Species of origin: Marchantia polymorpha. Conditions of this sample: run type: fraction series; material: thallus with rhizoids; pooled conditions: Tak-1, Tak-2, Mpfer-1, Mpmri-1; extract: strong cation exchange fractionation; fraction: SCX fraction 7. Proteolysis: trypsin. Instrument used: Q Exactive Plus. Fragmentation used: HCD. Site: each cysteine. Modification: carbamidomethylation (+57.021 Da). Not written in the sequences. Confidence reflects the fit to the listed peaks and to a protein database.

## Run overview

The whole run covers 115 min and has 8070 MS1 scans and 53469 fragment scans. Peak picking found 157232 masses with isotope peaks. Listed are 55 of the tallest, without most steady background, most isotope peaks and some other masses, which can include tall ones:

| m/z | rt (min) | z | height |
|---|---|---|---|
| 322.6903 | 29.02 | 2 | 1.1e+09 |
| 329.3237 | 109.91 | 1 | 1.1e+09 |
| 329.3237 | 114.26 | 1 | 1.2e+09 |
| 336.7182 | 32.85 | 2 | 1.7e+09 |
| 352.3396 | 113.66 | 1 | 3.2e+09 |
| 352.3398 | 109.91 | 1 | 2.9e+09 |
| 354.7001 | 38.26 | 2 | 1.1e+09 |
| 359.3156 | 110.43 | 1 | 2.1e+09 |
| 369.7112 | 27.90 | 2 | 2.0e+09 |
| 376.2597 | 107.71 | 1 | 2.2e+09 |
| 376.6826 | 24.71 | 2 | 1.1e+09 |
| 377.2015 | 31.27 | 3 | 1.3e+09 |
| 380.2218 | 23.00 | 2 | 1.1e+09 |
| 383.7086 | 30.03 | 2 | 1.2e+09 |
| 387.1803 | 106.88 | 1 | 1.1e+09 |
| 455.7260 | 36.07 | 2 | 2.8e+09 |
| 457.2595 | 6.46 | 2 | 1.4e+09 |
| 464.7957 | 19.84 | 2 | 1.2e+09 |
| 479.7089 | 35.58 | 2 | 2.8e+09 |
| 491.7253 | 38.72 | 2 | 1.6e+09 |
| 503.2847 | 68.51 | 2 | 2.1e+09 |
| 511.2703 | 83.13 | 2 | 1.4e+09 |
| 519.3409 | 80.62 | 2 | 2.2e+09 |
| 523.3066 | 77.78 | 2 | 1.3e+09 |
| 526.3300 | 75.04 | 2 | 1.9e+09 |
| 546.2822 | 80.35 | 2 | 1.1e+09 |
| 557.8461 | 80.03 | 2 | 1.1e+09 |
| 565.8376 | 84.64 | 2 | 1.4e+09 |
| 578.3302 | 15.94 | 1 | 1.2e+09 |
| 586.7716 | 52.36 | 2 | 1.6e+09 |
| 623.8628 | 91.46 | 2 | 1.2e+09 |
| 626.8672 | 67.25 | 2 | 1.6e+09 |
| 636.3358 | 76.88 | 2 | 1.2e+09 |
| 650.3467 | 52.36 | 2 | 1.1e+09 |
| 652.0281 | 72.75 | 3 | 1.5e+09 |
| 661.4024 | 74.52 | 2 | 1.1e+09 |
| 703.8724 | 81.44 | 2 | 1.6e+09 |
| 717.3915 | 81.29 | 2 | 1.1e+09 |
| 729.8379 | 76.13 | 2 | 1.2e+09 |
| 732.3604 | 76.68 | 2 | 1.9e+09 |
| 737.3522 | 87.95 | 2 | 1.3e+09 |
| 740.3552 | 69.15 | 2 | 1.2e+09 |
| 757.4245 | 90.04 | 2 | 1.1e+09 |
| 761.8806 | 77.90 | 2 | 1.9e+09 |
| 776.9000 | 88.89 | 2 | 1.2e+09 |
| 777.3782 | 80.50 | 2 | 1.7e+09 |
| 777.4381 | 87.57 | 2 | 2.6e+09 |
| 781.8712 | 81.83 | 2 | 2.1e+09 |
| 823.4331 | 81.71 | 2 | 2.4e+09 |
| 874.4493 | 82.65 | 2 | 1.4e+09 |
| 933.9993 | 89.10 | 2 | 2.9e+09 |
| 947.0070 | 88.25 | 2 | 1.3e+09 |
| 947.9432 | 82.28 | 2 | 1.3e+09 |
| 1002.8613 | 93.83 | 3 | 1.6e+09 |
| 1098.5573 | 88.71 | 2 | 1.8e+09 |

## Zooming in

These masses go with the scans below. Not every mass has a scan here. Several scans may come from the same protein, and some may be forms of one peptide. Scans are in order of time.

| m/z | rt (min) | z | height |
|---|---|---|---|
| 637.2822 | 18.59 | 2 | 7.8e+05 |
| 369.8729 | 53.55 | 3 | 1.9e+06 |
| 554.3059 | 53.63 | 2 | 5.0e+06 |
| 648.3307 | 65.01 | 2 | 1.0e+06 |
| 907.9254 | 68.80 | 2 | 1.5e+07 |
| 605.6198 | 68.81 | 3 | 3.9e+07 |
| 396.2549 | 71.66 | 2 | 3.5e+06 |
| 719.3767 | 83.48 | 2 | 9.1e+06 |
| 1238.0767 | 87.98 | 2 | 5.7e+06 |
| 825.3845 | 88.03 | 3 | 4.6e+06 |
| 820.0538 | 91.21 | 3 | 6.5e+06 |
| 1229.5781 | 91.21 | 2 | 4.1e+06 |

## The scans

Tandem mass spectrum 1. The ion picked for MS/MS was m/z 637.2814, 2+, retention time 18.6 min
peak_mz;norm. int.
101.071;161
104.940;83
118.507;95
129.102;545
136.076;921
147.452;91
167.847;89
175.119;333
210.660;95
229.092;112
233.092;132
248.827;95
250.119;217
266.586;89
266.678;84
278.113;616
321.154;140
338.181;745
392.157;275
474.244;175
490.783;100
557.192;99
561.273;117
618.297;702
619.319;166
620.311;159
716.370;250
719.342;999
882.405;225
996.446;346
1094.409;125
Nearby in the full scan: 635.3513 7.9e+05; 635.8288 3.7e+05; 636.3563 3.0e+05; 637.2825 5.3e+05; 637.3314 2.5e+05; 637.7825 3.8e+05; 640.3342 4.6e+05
Peaks accounted for: y1 175.12 | y6 474.24 | y7 561.27 | y8 618.30 | y9 719.34 | y10 882.41 | y11 996.45 | b2 278.11 | b3 392.16 | a2 250.12 | int. NN 229.09 | Y immonium 136.08
Sequence: YNNYTGSGGGAGR
Estimated probability: 0.99
Source protein: RRM domain-containing protein (AXG93_3617s1210, A0A176WF06)

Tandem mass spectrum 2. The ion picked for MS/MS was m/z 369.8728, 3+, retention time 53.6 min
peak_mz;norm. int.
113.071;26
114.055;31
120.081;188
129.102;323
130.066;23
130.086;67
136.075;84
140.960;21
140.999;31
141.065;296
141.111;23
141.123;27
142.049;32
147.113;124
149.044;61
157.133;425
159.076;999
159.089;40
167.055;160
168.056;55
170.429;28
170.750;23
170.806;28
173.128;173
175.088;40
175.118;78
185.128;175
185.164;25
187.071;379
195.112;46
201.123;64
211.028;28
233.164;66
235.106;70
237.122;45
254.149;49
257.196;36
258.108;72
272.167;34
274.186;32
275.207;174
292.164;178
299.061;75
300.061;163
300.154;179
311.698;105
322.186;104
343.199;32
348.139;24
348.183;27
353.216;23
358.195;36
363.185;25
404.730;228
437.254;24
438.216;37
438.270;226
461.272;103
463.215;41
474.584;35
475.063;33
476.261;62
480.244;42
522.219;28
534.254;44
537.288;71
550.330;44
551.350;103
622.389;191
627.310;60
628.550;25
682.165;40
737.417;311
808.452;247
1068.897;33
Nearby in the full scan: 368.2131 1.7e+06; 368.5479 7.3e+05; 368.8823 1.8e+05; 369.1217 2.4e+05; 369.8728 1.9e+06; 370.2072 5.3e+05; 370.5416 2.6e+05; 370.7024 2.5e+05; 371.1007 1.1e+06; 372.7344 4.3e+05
Peaks accounted for: y1 147.11 | y2 275.21 | y3 438.27 | y4 551.35 | y5 622.39 | y5^2 311.70 | y6 737.42 | y7 808.45 | y7^2 404.73 | y8^2 461.27 | b2 187.07 | b3 300.15 | y1-H2O 129.10 | y1-NH3 130.09 | y2-H2O 257.20 | a2 159.08 | int. AL-CO 157.13 | int. AL 185.13 | int. ADA 258.11 | int. YK 292.16 | int. DALY 463.22 | Y immonium 136.08
Sequence: DALADALYKK
Estimated probability: 0.99
Source protein: tripeptidyl-peptidase II (MARPO_0069s0029, A0A2R6WPB9)

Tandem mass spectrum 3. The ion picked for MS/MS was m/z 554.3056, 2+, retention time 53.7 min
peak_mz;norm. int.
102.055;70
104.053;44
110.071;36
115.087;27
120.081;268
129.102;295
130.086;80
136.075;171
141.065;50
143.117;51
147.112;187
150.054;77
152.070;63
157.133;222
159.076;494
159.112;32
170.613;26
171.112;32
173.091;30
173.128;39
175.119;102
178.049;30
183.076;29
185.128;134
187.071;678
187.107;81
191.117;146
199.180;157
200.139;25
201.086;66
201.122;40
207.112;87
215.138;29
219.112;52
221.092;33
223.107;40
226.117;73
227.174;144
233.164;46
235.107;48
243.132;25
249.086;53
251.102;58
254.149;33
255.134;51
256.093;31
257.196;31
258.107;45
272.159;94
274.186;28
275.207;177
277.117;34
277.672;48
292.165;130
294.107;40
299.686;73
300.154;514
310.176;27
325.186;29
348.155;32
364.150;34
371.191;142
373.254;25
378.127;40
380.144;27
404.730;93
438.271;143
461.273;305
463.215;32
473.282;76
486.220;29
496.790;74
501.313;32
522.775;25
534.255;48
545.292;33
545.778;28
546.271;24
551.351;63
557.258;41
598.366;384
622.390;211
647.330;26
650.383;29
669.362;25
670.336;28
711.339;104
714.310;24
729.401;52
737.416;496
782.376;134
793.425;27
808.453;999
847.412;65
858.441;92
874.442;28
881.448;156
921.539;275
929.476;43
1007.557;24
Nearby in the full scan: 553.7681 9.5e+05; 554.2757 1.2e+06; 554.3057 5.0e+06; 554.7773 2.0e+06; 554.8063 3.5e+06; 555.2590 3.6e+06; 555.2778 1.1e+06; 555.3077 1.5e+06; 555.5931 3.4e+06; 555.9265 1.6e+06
Same neutral mass as scan 2, in a different charge state and at about the same time. Shared peaks include that scan's y2, y3, y4, y5, y6, y7, y7^2 and y8^2.
Peaks accounted for: y1 147.11 | y2 275.21 | y3 438.27 | y4 551.35 | y5 622.39 | y6 737.42 | y7 808.45 | y7^2 404.73 | y8 921.54 | y8^2 461.27 | y9^2 496.79 | b2 187.07 | b3 300.15 | b4 371.19 | b5 486.22 | b6 557.26 | b7 670.34 | y1-H2O 129.10 | y1-NH3 130.09 | y2-H2O 257.20 | a2 159.08 | a3 272.16 | int. AL-CO 157.13 | int. AL 185.13 | int. ADA 258.11 | int. YK 292.17 | int. DALY 463.22 | Y immonium 136.08
Sequence: DALADALYKK
Estimated probability: 0.99
Source protein: tripeptidyl-peptidase II (MARPO_0069s0029, A0A2R6WPB9)

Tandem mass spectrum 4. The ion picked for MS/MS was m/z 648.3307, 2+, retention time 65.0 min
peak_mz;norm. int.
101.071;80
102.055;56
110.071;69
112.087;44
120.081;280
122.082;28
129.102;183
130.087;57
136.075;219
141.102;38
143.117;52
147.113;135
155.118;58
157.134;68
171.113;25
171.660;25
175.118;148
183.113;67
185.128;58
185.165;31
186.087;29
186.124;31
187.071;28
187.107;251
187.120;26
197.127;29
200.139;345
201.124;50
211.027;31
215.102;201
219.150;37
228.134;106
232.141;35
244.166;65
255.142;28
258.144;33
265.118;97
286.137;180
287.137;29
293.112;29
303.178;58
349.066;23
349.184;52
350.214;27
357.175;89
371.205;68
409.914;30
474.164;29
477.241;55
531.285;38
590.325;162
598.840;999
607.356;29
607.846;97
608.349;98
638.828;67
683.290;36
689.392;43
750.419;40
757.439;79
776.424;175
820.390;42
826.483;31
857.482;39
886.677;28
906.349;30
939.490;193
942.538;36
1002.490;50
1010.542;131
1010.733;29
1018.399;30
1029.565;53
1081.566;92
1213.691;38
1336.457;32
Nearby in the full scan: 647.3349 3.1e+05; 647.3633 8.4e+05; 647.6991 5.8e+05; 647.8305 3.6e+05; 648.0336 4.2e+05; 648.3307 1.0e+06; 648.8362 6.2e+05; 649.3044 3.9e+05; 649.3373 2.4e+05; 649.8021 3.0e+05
Peaks accounted for: y1 175.12 | y3 349.18 | y4 477.24 | y5 590.33 | y6 689.39 | y7 776.42 | y8 939.49 | y10 1081.57 | b2 215.10 | b3 286.14 | b4 357.18 | a2 187.11 | a3 258.14 | Q immonium 101.07 | R-NH3 immonium 112.09 | Y immonium 136.08
Sequence: DVAAYSVLQSSR
Estimated probability: 0.99
Source protein: Pyrophosphate--fructose 6-phosphate 1-phosphotransferase subunit beta (PFP-BETA, A0A176W3Q8)

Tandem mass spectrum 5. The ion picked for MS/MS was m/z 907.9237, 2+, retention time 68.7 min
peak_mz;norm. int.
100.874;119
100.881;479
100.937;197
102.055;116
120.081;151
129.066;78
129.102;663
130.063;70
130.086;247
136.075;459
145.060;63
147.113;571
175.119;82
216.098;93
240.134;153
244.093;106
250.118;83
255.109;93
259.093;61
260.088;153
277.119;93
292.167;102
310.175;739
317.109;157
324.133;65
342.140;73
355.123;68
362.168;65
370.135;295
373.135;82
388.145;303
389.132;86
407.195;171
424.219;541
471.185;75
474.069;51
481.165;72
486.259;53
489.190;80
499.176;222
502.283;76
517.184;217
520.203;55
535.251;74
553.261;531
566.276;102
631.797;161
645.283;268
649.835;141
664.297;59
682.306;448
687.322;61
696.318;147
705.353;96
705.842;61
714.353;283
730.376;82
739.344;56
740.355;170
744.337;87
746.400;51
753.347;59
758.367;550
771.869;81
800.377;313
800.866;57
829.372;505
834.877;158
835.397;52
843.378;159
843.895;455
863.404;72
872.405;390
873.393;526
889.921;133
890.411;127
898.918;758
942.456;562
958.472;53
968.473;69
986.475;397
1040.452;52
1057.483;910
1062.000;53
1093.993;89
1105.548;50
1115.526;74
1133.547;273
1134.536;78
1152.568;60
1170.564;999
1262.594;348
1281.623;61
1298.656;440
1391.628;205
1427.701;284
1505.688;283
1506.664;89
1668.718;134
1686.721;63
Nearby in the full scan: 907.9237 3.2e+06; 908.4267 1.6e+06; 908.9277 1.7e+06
Peaks accounted for: y1 147.11 | y2 310.18 | y3 424.22 | y4 553.26 | y5 682.31 | y6 829.37 | y7 942.46 | y8 1057.48 | y9 1170.56 | y10 1298.66 | y10^2 649.84 | y11 1427.70 | y11^2 714.35 | y12^2 771.87 | y13^2 800.38 | y14^2 843.90 | y15^2 872.41 | b2 129.07 | b3 216.10 | b5 388.15 | b6 517.18 | b7 645.28 | b8 758.37 | b9 873.39 | b10 986.48 | b11 1133.55 | b12 1262.59 | b12^2 631.80 | b13 1391.63 | b13^2 696.32 | b14^2 753.35 | b15^2 834.88 | y1-H2O 129.10 | y1-NH3 130.09 | y2-H2O 292.17 | y3-NH3 407.20 | y4-H2O 535.25 | y5-H2O 664.30 | y8-NH3 1040.45 | y10-NH3 1281.62 | y11-H2O^2 705.35 | y11-NH3^2 705.84 | y15-H2O^2 863.40 | b4-H2O 255.11 | b5-H2O 370.14 | b6-H2O 499.18 | b8-H2O 740.36 | b10-H2O 968.47 | b11-H2O 1115.53 | b14-H2O^2 744.34 | a6 489.19 | a8 730.38 | a11 1105.55 | precursor-H2O^2 898.92 | int. GS 145.06 | int. EN 244.09 | int. EE 259.09 | int. SGD 260.09 | int. FE 277.12 | int. GSGD 317.11 | int. EEN-H2O 355.12 | int. EEN 373.14 | int. SGDE 389.13 | int. FEEN 520.20 | E immonium 102.06 | F immonium 120.08 | Y immonium 136.08
Sequence: AGSGDEKLDLFEENYK
Estimated probability: 0.99
Source protein: tripeptidyl-peptidase II (MARPO_0069s0029, A0A2R6WPB9)

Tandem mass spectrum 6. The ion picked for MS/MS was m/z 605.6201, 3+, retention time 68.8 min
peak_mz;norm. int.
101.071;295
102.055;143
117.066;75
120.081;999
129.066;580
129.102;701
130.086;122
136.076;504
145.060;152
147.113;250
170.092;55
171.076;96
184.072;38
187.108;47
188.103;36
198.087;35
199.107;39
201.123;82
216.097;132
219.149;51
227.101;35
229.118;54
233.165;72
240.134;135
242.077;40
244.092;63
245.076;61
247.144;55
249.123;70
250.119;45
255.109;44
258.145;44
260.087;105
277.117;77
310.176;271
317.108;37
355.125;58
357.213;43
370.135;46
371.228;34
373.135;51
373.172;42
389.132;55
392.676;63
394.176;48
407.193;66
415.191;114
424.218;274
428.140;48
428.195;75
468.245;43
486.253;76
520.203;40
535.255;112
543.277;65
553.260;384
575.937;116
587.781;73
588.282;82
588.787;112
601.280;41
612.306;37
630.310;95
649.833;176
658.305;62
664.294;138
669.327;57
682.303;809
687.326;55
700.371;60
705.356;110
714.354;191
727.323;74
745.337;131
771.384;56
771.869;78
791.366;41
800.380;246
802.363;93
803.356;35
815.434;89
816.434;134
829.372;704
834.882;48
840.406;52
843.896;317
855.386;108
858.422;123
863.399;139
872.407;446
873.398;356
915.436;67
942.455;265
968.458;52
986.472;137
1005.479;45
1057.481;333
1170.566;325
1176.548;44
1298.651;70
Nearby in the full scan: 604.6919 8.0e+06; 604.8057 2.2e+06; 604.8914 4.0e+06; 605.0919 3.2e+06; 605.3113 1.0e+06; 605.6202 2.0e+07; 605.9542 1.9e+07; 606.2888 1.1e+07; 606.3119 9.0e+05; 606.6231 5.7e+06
The same neutral mass as scan 5, at another charge and at about the same time. Shared peaks include scan 5's y9, y10, y10^2, y11^2, y12^2, y13^2, y14^2 and y15^2.
Peaks accounted for: y1 147.11 | y2 310.18 | y3 424.22 | y4 553.26 | y5 682.30 | y6 829.37 | y6^2 415.19 | y7 942.46 | y8 1057.48 | y9 1170.57 | y10 1298.65 | y10^2 649.83 | y11^2 714.35 | y12^2 771.87 | y13^2 800.38 | y14^2 843.90 | y15^2 872.41 | b2 129.07 | b3 216.10 | b9 873.40 | b10 986.47 | y1-H2O 129.10 | y1-NH3 130.09 | y3-NH3 407.19 | y4-H2O 535.26 | y5-H2O 664.29 | y11-H2O^2 705.36 | y15-H2O^2 863.40 | b3-H2O 198.09 | b4-H2O 255.11 | b5-H2O 370.14 | b9-H2O 855.39 | b9-H2O^2 428.20 | b10-H2O 968.46 | a2 101.07 | a3 188.10 | int. GS-CO 117.07 | int. GS 145.06 | int. LD-CO 201.12 | int. LD 229.12 | int. EK-H2O 240.13 | int. SGD-H2O 242.08 | int. EN 244.09 | int. DE 245.08 | int. FE-CO 249.12 | int. EK 258.15 | int. SGD 260.09 | int. FE 277.12 | int. GSGD 317.11 | int. EEN-H2O 355.13 | int. KLD 357.21 | int. EKL 371.23 | int. EEN 373.14 | int. DEK 373.17 | int. SGDE 389.13 | int. DEKL 486.25 | int. FEEN 520.20 | E immonium 102.06 | F immonium 120.08 | Y immonium 136.08
Sequence: AGSGDEKLDLFEENYK
Estimated probability: 0.99
Source protein: tripeptidyl-peptidase II (MARPO_0069s0029, A0A2R6WPB9)

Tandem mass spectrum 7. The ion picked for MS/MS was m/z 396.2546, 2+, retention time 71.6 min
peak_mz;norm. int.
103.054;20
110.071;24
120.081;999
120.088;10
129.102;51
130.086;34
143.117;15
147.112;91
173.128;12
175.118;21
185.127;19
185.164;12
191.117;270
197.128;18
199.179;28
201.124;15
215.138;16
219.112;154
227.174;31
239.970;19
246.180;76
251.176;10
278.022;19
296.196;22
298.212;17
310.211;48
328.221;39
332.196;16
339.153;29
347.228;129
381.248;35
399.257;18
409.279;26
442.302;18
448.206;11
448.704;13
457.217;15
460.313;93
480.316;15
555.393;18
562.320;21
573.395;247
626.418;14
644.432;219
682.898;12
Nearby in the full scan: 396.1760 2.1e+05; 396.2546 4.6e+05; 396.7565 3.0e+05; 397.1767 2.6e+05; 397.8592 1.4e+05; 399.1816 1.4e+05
Peaks accounted for: y1 147.11 | y2 246.18 | y3 347.23 | y4 460.31 | y5 573.40 | y6 644.43 | b2 219.11 | b3 332.20 | y1-H2O 129.10 | y1-NH3 130.09 | y4-H2O 442.30 | y6-H2O 626.42 | a2 191.12 | int. TV-CO 173.13 | int. AL 185.13 | int. LT-H2O 197.13 | int. LL-CO 199.18 | int. TV 201.12 | int. LT 215.14 | int. LL 227.17 | int. ALL 298.21 | int. LLT-H2O 310.21 | int. LLT 328.22 | int. ALLT 399.26 | F immonium 120.08
Sequence: FALLTVK
Estimated probability: 0.99
Source protein: tripeptidyl-peptidase II (MARPO_0069s0029, A0A2R6WPB9)

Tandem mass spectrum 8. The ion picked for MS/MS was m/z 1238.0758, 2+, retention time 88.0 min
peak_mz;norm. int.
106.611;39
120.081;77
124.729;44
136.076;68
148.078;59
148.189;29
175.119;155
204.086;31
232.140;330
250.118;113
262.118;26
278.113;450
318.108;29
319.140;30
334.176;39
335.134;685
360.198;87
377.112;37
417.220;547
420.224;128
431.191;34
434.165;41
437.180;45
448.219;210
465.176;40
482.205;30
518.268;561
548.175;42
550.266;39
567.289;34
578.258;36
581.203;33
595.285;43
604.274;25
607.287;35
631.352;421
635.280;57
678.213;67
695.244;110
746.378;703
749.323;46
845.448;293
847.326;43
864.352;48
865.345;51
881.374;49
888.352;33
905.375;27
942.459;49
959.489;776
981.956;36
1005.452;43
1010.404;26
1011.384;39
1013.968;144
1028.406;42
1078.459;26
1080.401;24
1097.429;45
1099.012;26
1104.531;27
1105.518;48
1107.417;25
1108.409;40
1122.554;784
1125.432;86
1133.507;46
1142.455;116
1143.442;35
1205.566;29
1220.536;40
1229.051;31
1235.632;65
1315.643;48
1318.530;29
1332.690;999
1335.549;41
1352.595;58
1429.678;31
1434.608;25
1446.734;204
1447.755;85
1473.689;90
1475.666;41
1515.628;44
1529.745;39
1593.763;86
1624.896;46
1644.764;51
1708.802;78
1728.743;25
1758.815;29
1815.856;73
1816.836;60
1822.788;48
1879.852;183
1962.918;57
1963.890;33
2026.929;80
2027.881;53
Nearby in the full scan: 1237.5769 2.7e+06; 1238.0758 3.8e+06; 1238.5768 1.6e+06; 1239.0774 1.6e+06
Peaks accounted for: y1 175.12 | y2 232.14 | y3 360.20 | y4 417.22 | y5 518.27 | y6 631.35 | y7 746.38 | y8 845.45 | y9 959.49 | y10 1122.55 | y11 1235.63 | y12 1332.69 | y13 1446.73 | y14 1593.76 | y15 1708.80 | y17 1879.85 | y18 2026.93 | y18^2 1013.97 | y20^2 1099.01 | b2 278.11 | b3 335.13 | b4 448.22 | b5 595.29 | b8 881.37 | b9 1028.41 | b10 1142.46 | b12 1352.60 | y9-NH3 942.46 | y10-H2O 1104.53 | y10-NH3 1105.52 | y17-CH4SO 1815.86 | y18-CH4SO 1962.92 | y18-NH3^2 1005.45 | b3-NH3 318.11 | b4-NH3 431.19 | b5-NH3 578.26 | b6-NH3 635.28 | b7-NH3 749.32 | b8-NH3 864.35 | b9-H2O 1010.40 | b9-NH3 1011.38 | b10-CH4SO 1078.46 | b10-NH3 1125.43 | a2 250.12 | a4 420.22 | a5 567.29 | precursor-CH4SO^2 1205.57 | precursor-NH3^2 1229.05 | int. FGN 319.14 | int. YGI 334.18 | int. NDM(+15.99) 377.11 | int. FGND 434.17 | F immonium 120.08 | Y immonium 136.08
Sequence: NYGIFGNDM(+15.99)NPIYNVDLTGQGR picked at isotope +1
Estimated probability: 0.99
Source protein: glucan endo-1,3-beta-D-glucosidase (Mp_1g11180, A0AAF6ANX6)

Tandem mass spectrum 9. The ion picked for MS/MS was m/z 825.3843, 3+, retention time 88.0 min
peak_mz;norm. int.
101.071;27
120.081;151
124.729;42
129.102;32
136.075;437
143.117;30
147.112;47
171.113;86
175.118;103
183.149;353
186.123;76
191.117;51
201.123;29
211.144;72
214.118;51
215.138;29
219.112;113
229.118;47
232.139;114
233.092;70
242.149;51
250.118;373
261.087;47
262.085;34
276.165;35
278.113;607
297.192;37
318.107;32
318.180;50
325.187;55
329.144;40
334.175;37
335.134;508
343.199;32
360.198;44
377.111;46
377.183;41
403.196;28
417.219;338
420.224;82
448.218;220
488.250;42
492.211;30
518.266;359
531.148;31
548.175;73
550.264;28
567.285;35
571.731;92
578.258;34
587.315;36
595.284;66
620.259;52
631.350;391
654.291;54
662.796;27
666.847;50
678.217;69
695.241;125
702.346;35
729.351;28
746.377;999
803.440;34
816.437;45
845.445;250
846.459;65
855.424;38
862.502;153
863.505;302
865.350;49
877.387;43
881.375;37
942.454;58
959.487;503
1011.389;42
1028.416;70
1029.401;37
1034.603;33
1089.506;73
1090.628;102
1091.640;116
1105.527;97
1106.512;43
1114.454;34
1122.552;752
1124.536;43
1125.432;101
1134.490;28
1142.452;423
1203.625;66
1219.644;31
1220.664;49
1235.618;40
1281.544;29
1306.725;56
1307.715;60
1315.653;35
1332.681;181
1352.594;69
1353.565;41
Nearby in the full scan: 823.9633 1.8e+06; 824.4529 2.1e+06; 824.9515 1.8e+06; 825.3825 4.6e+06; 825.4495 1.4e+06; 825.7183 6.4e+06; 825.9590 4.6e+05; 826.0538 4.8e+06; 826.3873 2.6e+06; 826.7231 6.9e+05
Peaks accounted for: y1 175.12 | y2 232.14 | y3 360.20 | y4 417.22 | y5 518.27 | y6 631.35 | y7 746.38 | y8 845.45 | y9 959.49 | y10 1122.55 | y12 1332.68 | y12^2 666.85 | b2 278.11 | b3 335.13 | b4 448.22 | b5 595.28 | b8 881.38 | b9 1028.42 | b10 1142.45 | b12 1352.59 | y7-NH3 729.35 | y9-NH3 942.45 | y10-NH3 1105.53 | y12-NH3 1315.65 | b2-NH3 261.09 | b3-NH3 318.11 | b5-NH3 578.26 | b9-NH3 1011.39 | b10-NH3 1125.43 | a2 250.12 | a4 420.22 | a10 1114.45 | int. GI-CO 143.12 | int. GI 171.11 | int. PI-CO 183.15 | int. NV-CO 186.12 | int. DL-CO 201.12 | int. PI 211.14 | int. NV 214.12 | int. LT 215.14 | int. DL 229.12 | int. M(+15.99)N 262.09 | int. GIF 318.18 | int. NPI 325.19 | int. NVD 329.14 | int. YGI 334.18 | int. NDM(+15.99) 377.11 | int. YNV 377.18 | int. NPIY 488.25 | int. YNVD 492.21 | int. PIYNV 587.32 | int. PIYNVD 702.35 | Q immonium 101.07 | F immonium 120.08 | Y immonium 136.08
Sequence: NYGIFGNDM(+15.99)NPIYNVDLTGQGR
Estimated probability: 0.99
Source protein: glucan endo-1,3-beta-D-glucosidase (Mp_1g11180, A0AAF6ANX6)

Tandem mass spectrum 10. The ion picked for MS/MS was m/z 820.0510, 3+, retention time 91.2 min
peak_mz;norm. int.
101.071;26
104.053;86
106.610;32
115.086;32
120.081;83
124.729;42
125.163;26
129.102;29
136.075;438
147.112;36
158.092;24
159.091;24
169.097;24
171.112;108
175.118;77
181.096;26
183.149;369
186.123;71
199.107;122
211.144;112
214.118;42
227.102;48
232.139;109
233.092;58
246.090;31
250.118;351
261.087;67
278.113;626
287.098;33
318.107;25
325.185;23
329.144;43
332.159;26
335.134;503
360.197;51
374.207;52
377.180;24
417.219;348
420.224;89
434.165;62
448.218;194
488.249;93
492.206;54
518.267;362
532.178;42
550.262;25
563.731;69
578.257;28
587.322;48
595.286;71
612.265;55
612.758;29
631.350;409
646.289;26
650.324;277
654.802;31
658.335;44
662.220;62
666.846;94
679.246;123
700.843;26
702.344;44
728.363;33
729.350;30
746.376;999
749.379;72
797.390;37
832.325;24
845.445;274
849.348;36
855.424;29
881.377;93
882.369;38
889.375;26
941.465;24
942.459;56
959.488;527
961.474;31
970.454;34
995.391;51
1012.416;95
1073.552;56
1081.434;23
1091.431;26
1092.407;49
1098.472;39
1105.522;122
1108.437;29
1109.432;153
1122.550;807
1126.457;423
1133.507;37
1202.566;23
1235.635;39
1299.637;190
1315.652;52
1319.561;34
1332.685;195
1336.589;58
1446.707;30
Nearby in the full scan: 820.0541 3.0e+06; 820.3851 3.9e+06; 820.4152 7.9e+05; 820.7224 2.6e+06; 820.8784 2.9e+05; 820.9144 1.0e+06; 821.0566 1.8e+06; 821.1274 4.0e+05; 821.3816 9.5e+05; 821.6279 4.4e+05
Against scan 9, this peptide measures about 16.00 Da lighter. Shared peaks include scan 9's y5, y6, y7, y8, y9, y10, y12 and y12^2. Moved by the same mass: scan 9's b9 to 1012.42, b10 to 1126.46, b12 to 1336.59.
Peaks accounted for: y1 175.12 | y2 232.14 | y3 360.20 | y4 417.22 | y5 518.27 | y6 631.35 | y7 746.38 | y8 845.45 | y9 959.49 | y10 1122.55 | y11 1235.64 | y12 1332.69 | y12^2 666.85 | b2 278.11 | b3 335.13 | b4 448.22 | b5 595.29 | b8 881.38 | b9 1012.42 | b10 1126.46 | b12 1336.59 | y1-NH3 158.09 | y7-H2O 728.36 | y7-NH3 729.35 | y9-NH3 942.46 | y10-NH3 1105.52 | y12-NH3 1315.65 | y12-NH3^2 658.34 | b2-NH3 261.09 | b3-NH3 318.11 | b5-NH3 578.26 | b9-NH3 995.39 | b10-NH3 1109.43 | b12-NH3 1319.56 | a2 250.12 | a4 420.22 | int. GI 171.11 | int. PI-CO 183.15 | int. NV-CO 186.12 | int. PI 211.14 | int. NV 214.12 | int. MN 246.09 | int. GND 287.10 | int. NPI 325.19 | int. NVD 329.14 | int. PIY 374.21 | int. YNV 377.18 | int. FGND 434.17 | int. NPIY 488.25 | int. YNVD 492.21 | int. PIYNVD 702.34 | Q immonium 101.07 | M immonium 104.05 | F immonium 120.08 | Y immonium 136.08
Sequence: NYGIFGNDMNPIYNVDLTGQGR
Estimated probability: 0.99
Source protein: glucan endo-1,3-beta-D-glucosidase (Mp_1g11180, A0AAF6ANX6)

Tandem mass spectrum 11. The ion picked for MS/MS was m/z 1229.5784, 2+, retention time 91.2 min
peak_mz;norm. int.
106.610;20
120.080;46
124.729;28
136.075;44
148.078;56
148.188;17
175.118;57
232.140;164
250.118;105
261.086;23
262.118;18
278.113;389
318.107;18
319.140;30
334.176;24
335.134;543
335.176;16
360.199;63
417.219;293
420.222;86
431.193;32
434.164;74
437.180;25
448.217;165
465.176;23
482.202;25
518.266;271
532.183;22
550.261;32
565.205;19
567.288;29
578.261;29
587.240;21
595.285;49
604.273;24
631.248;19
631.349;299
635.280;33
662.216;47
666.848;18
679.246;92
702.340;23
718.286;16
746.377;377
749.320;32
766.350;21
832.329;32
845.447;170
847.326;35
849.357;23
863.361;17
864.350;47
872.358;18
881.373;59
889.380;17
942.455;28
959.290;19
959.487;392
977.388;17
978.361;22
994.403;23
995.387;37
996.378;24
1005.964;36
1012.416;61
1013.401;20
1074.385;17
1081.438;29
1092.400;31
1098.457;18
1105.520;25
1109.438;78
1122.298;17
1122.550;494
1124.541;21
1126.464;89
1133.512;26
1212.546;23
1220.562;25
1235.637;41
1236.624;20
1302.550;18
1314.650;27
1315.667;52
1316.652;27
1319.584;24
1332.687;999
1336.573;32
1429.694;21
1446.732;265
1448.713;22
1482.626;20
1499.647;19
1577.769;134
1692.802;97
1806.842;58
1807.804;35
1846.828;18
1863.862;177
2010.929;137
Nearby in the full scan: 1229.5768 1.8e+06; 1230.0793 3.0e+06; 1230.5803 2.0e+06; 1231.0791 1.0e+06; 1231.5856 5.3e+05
The same neutral mass as scan 10, at another charge and at about the same time. Recurring here: that scan's y6, y7, y8, y9, y10, y11, y12 and y12^2.
Peaks accounted for: y1 175.12 | y2 232.14 | y3 360.20 | y4 417.22 | y5 518.27 | y6 631.35 | y7 746.38 | y8 845.45 | y9 959.49 | y10 1122.55 | y11 1235.64 | y12 1332.69 | y12^2 666.85 | y13 1446.73 | y14 1577.77 | y15 1692.80 | y16 1806.84 | y17 1863.86 | y18 2010.93 | y18^2 1005.96 | b2 278.11 | b3 335.13 | b4 448.22 | b5 595.29 | b7 766.35 | b8 881.37 | b9 1012.42 | b10 1126.46 | b13 1499.65 | y9-NH3 942.46 | y10-NH3 1105.52 | y12-NH3 1315.67 | y13-NH3 1429.69 | y17-NH3 1846.83 | b2-NH3 261.09 | b3-NH3 318.11 | b4-NH3 431.19 | b5-NH3 578.26 | b6-NH3 635.28 | b7-NH3 749.32 | b8-H2O 863.36 | b8-NH3 864.35 | b9-H2O 994.40 | b9-NH3 995.39 | b10-NH3 1109.44 | b13-NH3 1482.63 | a2 250.12 | a4 420.22 | a5 567.29 | a10 1098.46 | precursor-H2O^2 1220.56 | int. FGN 319.14 | int. YGI 334.18 | int. FGND 434.16 | int. PIYNVD 702.34 | F immonium 120.08 | Y immonium 136.08
Sequence: NYGIFGNDMNPIYNVDLTGQGR
Estimated probability: 0.99
Source protein: glucan endo-1,3-beta-D-glucosidase (Mp_1g11180, A0AAF6ANX6)

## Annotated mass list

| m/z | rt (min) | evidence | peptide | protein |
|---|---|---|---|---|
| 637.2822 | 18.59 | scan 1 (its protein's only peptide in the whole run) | YNNYTGSGGGAGR | RRM domain-containing protein (A0A176WF06) (rests on one peptide) |
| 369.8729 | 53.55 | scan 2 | DALADALYKK | tripeptidyl-peptidase II (A0A2R6WPB9) |
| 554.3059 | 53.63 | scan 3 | DALADALYKK | tripeptidyl-peptidase II (A0A2R6WPB9) |
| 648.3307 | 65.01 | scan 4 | DVAAYSVLQSSR | PFP-BETA |
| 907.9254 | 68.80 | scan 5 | AGSGDEKLDLFEENYK | tripeptidyl-peptidase II (A0A2R6WPB9) |
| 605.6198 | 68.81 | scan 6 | AGSGDEKLDLFEENYK | tripeptidyl-peptidase II (A0A2R6WPB9) |
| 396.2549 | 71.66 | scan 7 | FALLTVK | tripeptidyl-peptidase II (A0A2R6WPB9) |
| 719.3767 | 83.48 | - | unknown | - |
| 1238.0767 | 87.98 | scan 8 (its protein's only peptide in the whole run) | NYGIFGNDM(+15.99)NPIYNVDLTGQGR picked at isotope +1 | glucan endo-1,3-beta-D-glucosidase (A0AAF6ANX6) (rests on one peptide) |
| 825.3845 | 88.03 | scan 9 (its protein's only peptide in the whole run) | NYGIFGNDM(+15.99)NPIYNVDLTGQGR | glucan endo-1,3-beta-D-glucosidase (A0AAF6ANX6) (rests on one peptide) |
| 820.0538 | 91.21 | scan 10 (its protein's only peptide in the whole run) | NYGIFGNDMNPIYNVDLTGQGR | glucan endo-1,3-beta-D-glucosidase (A0AAF6ANX6) (rests on one peptide) |
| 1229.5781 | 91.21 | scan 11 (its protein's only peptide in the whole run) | NYGIFGNDMNPIYNVDLTGQGR | glucan endo-1,3-beta-D-glucosidase (A0AAF6ANX6) (rests on one peptide) |

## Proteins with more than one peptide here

- Scans 2, 3, 5, 6 and 7: 3 peptides of tripeptidyl-peptidase II (MARPO_0069s0029, A0A2R6WPB9). These scans cover residues 1170-1179, 1232-1247 and 1260-1266 of its 1331 residues.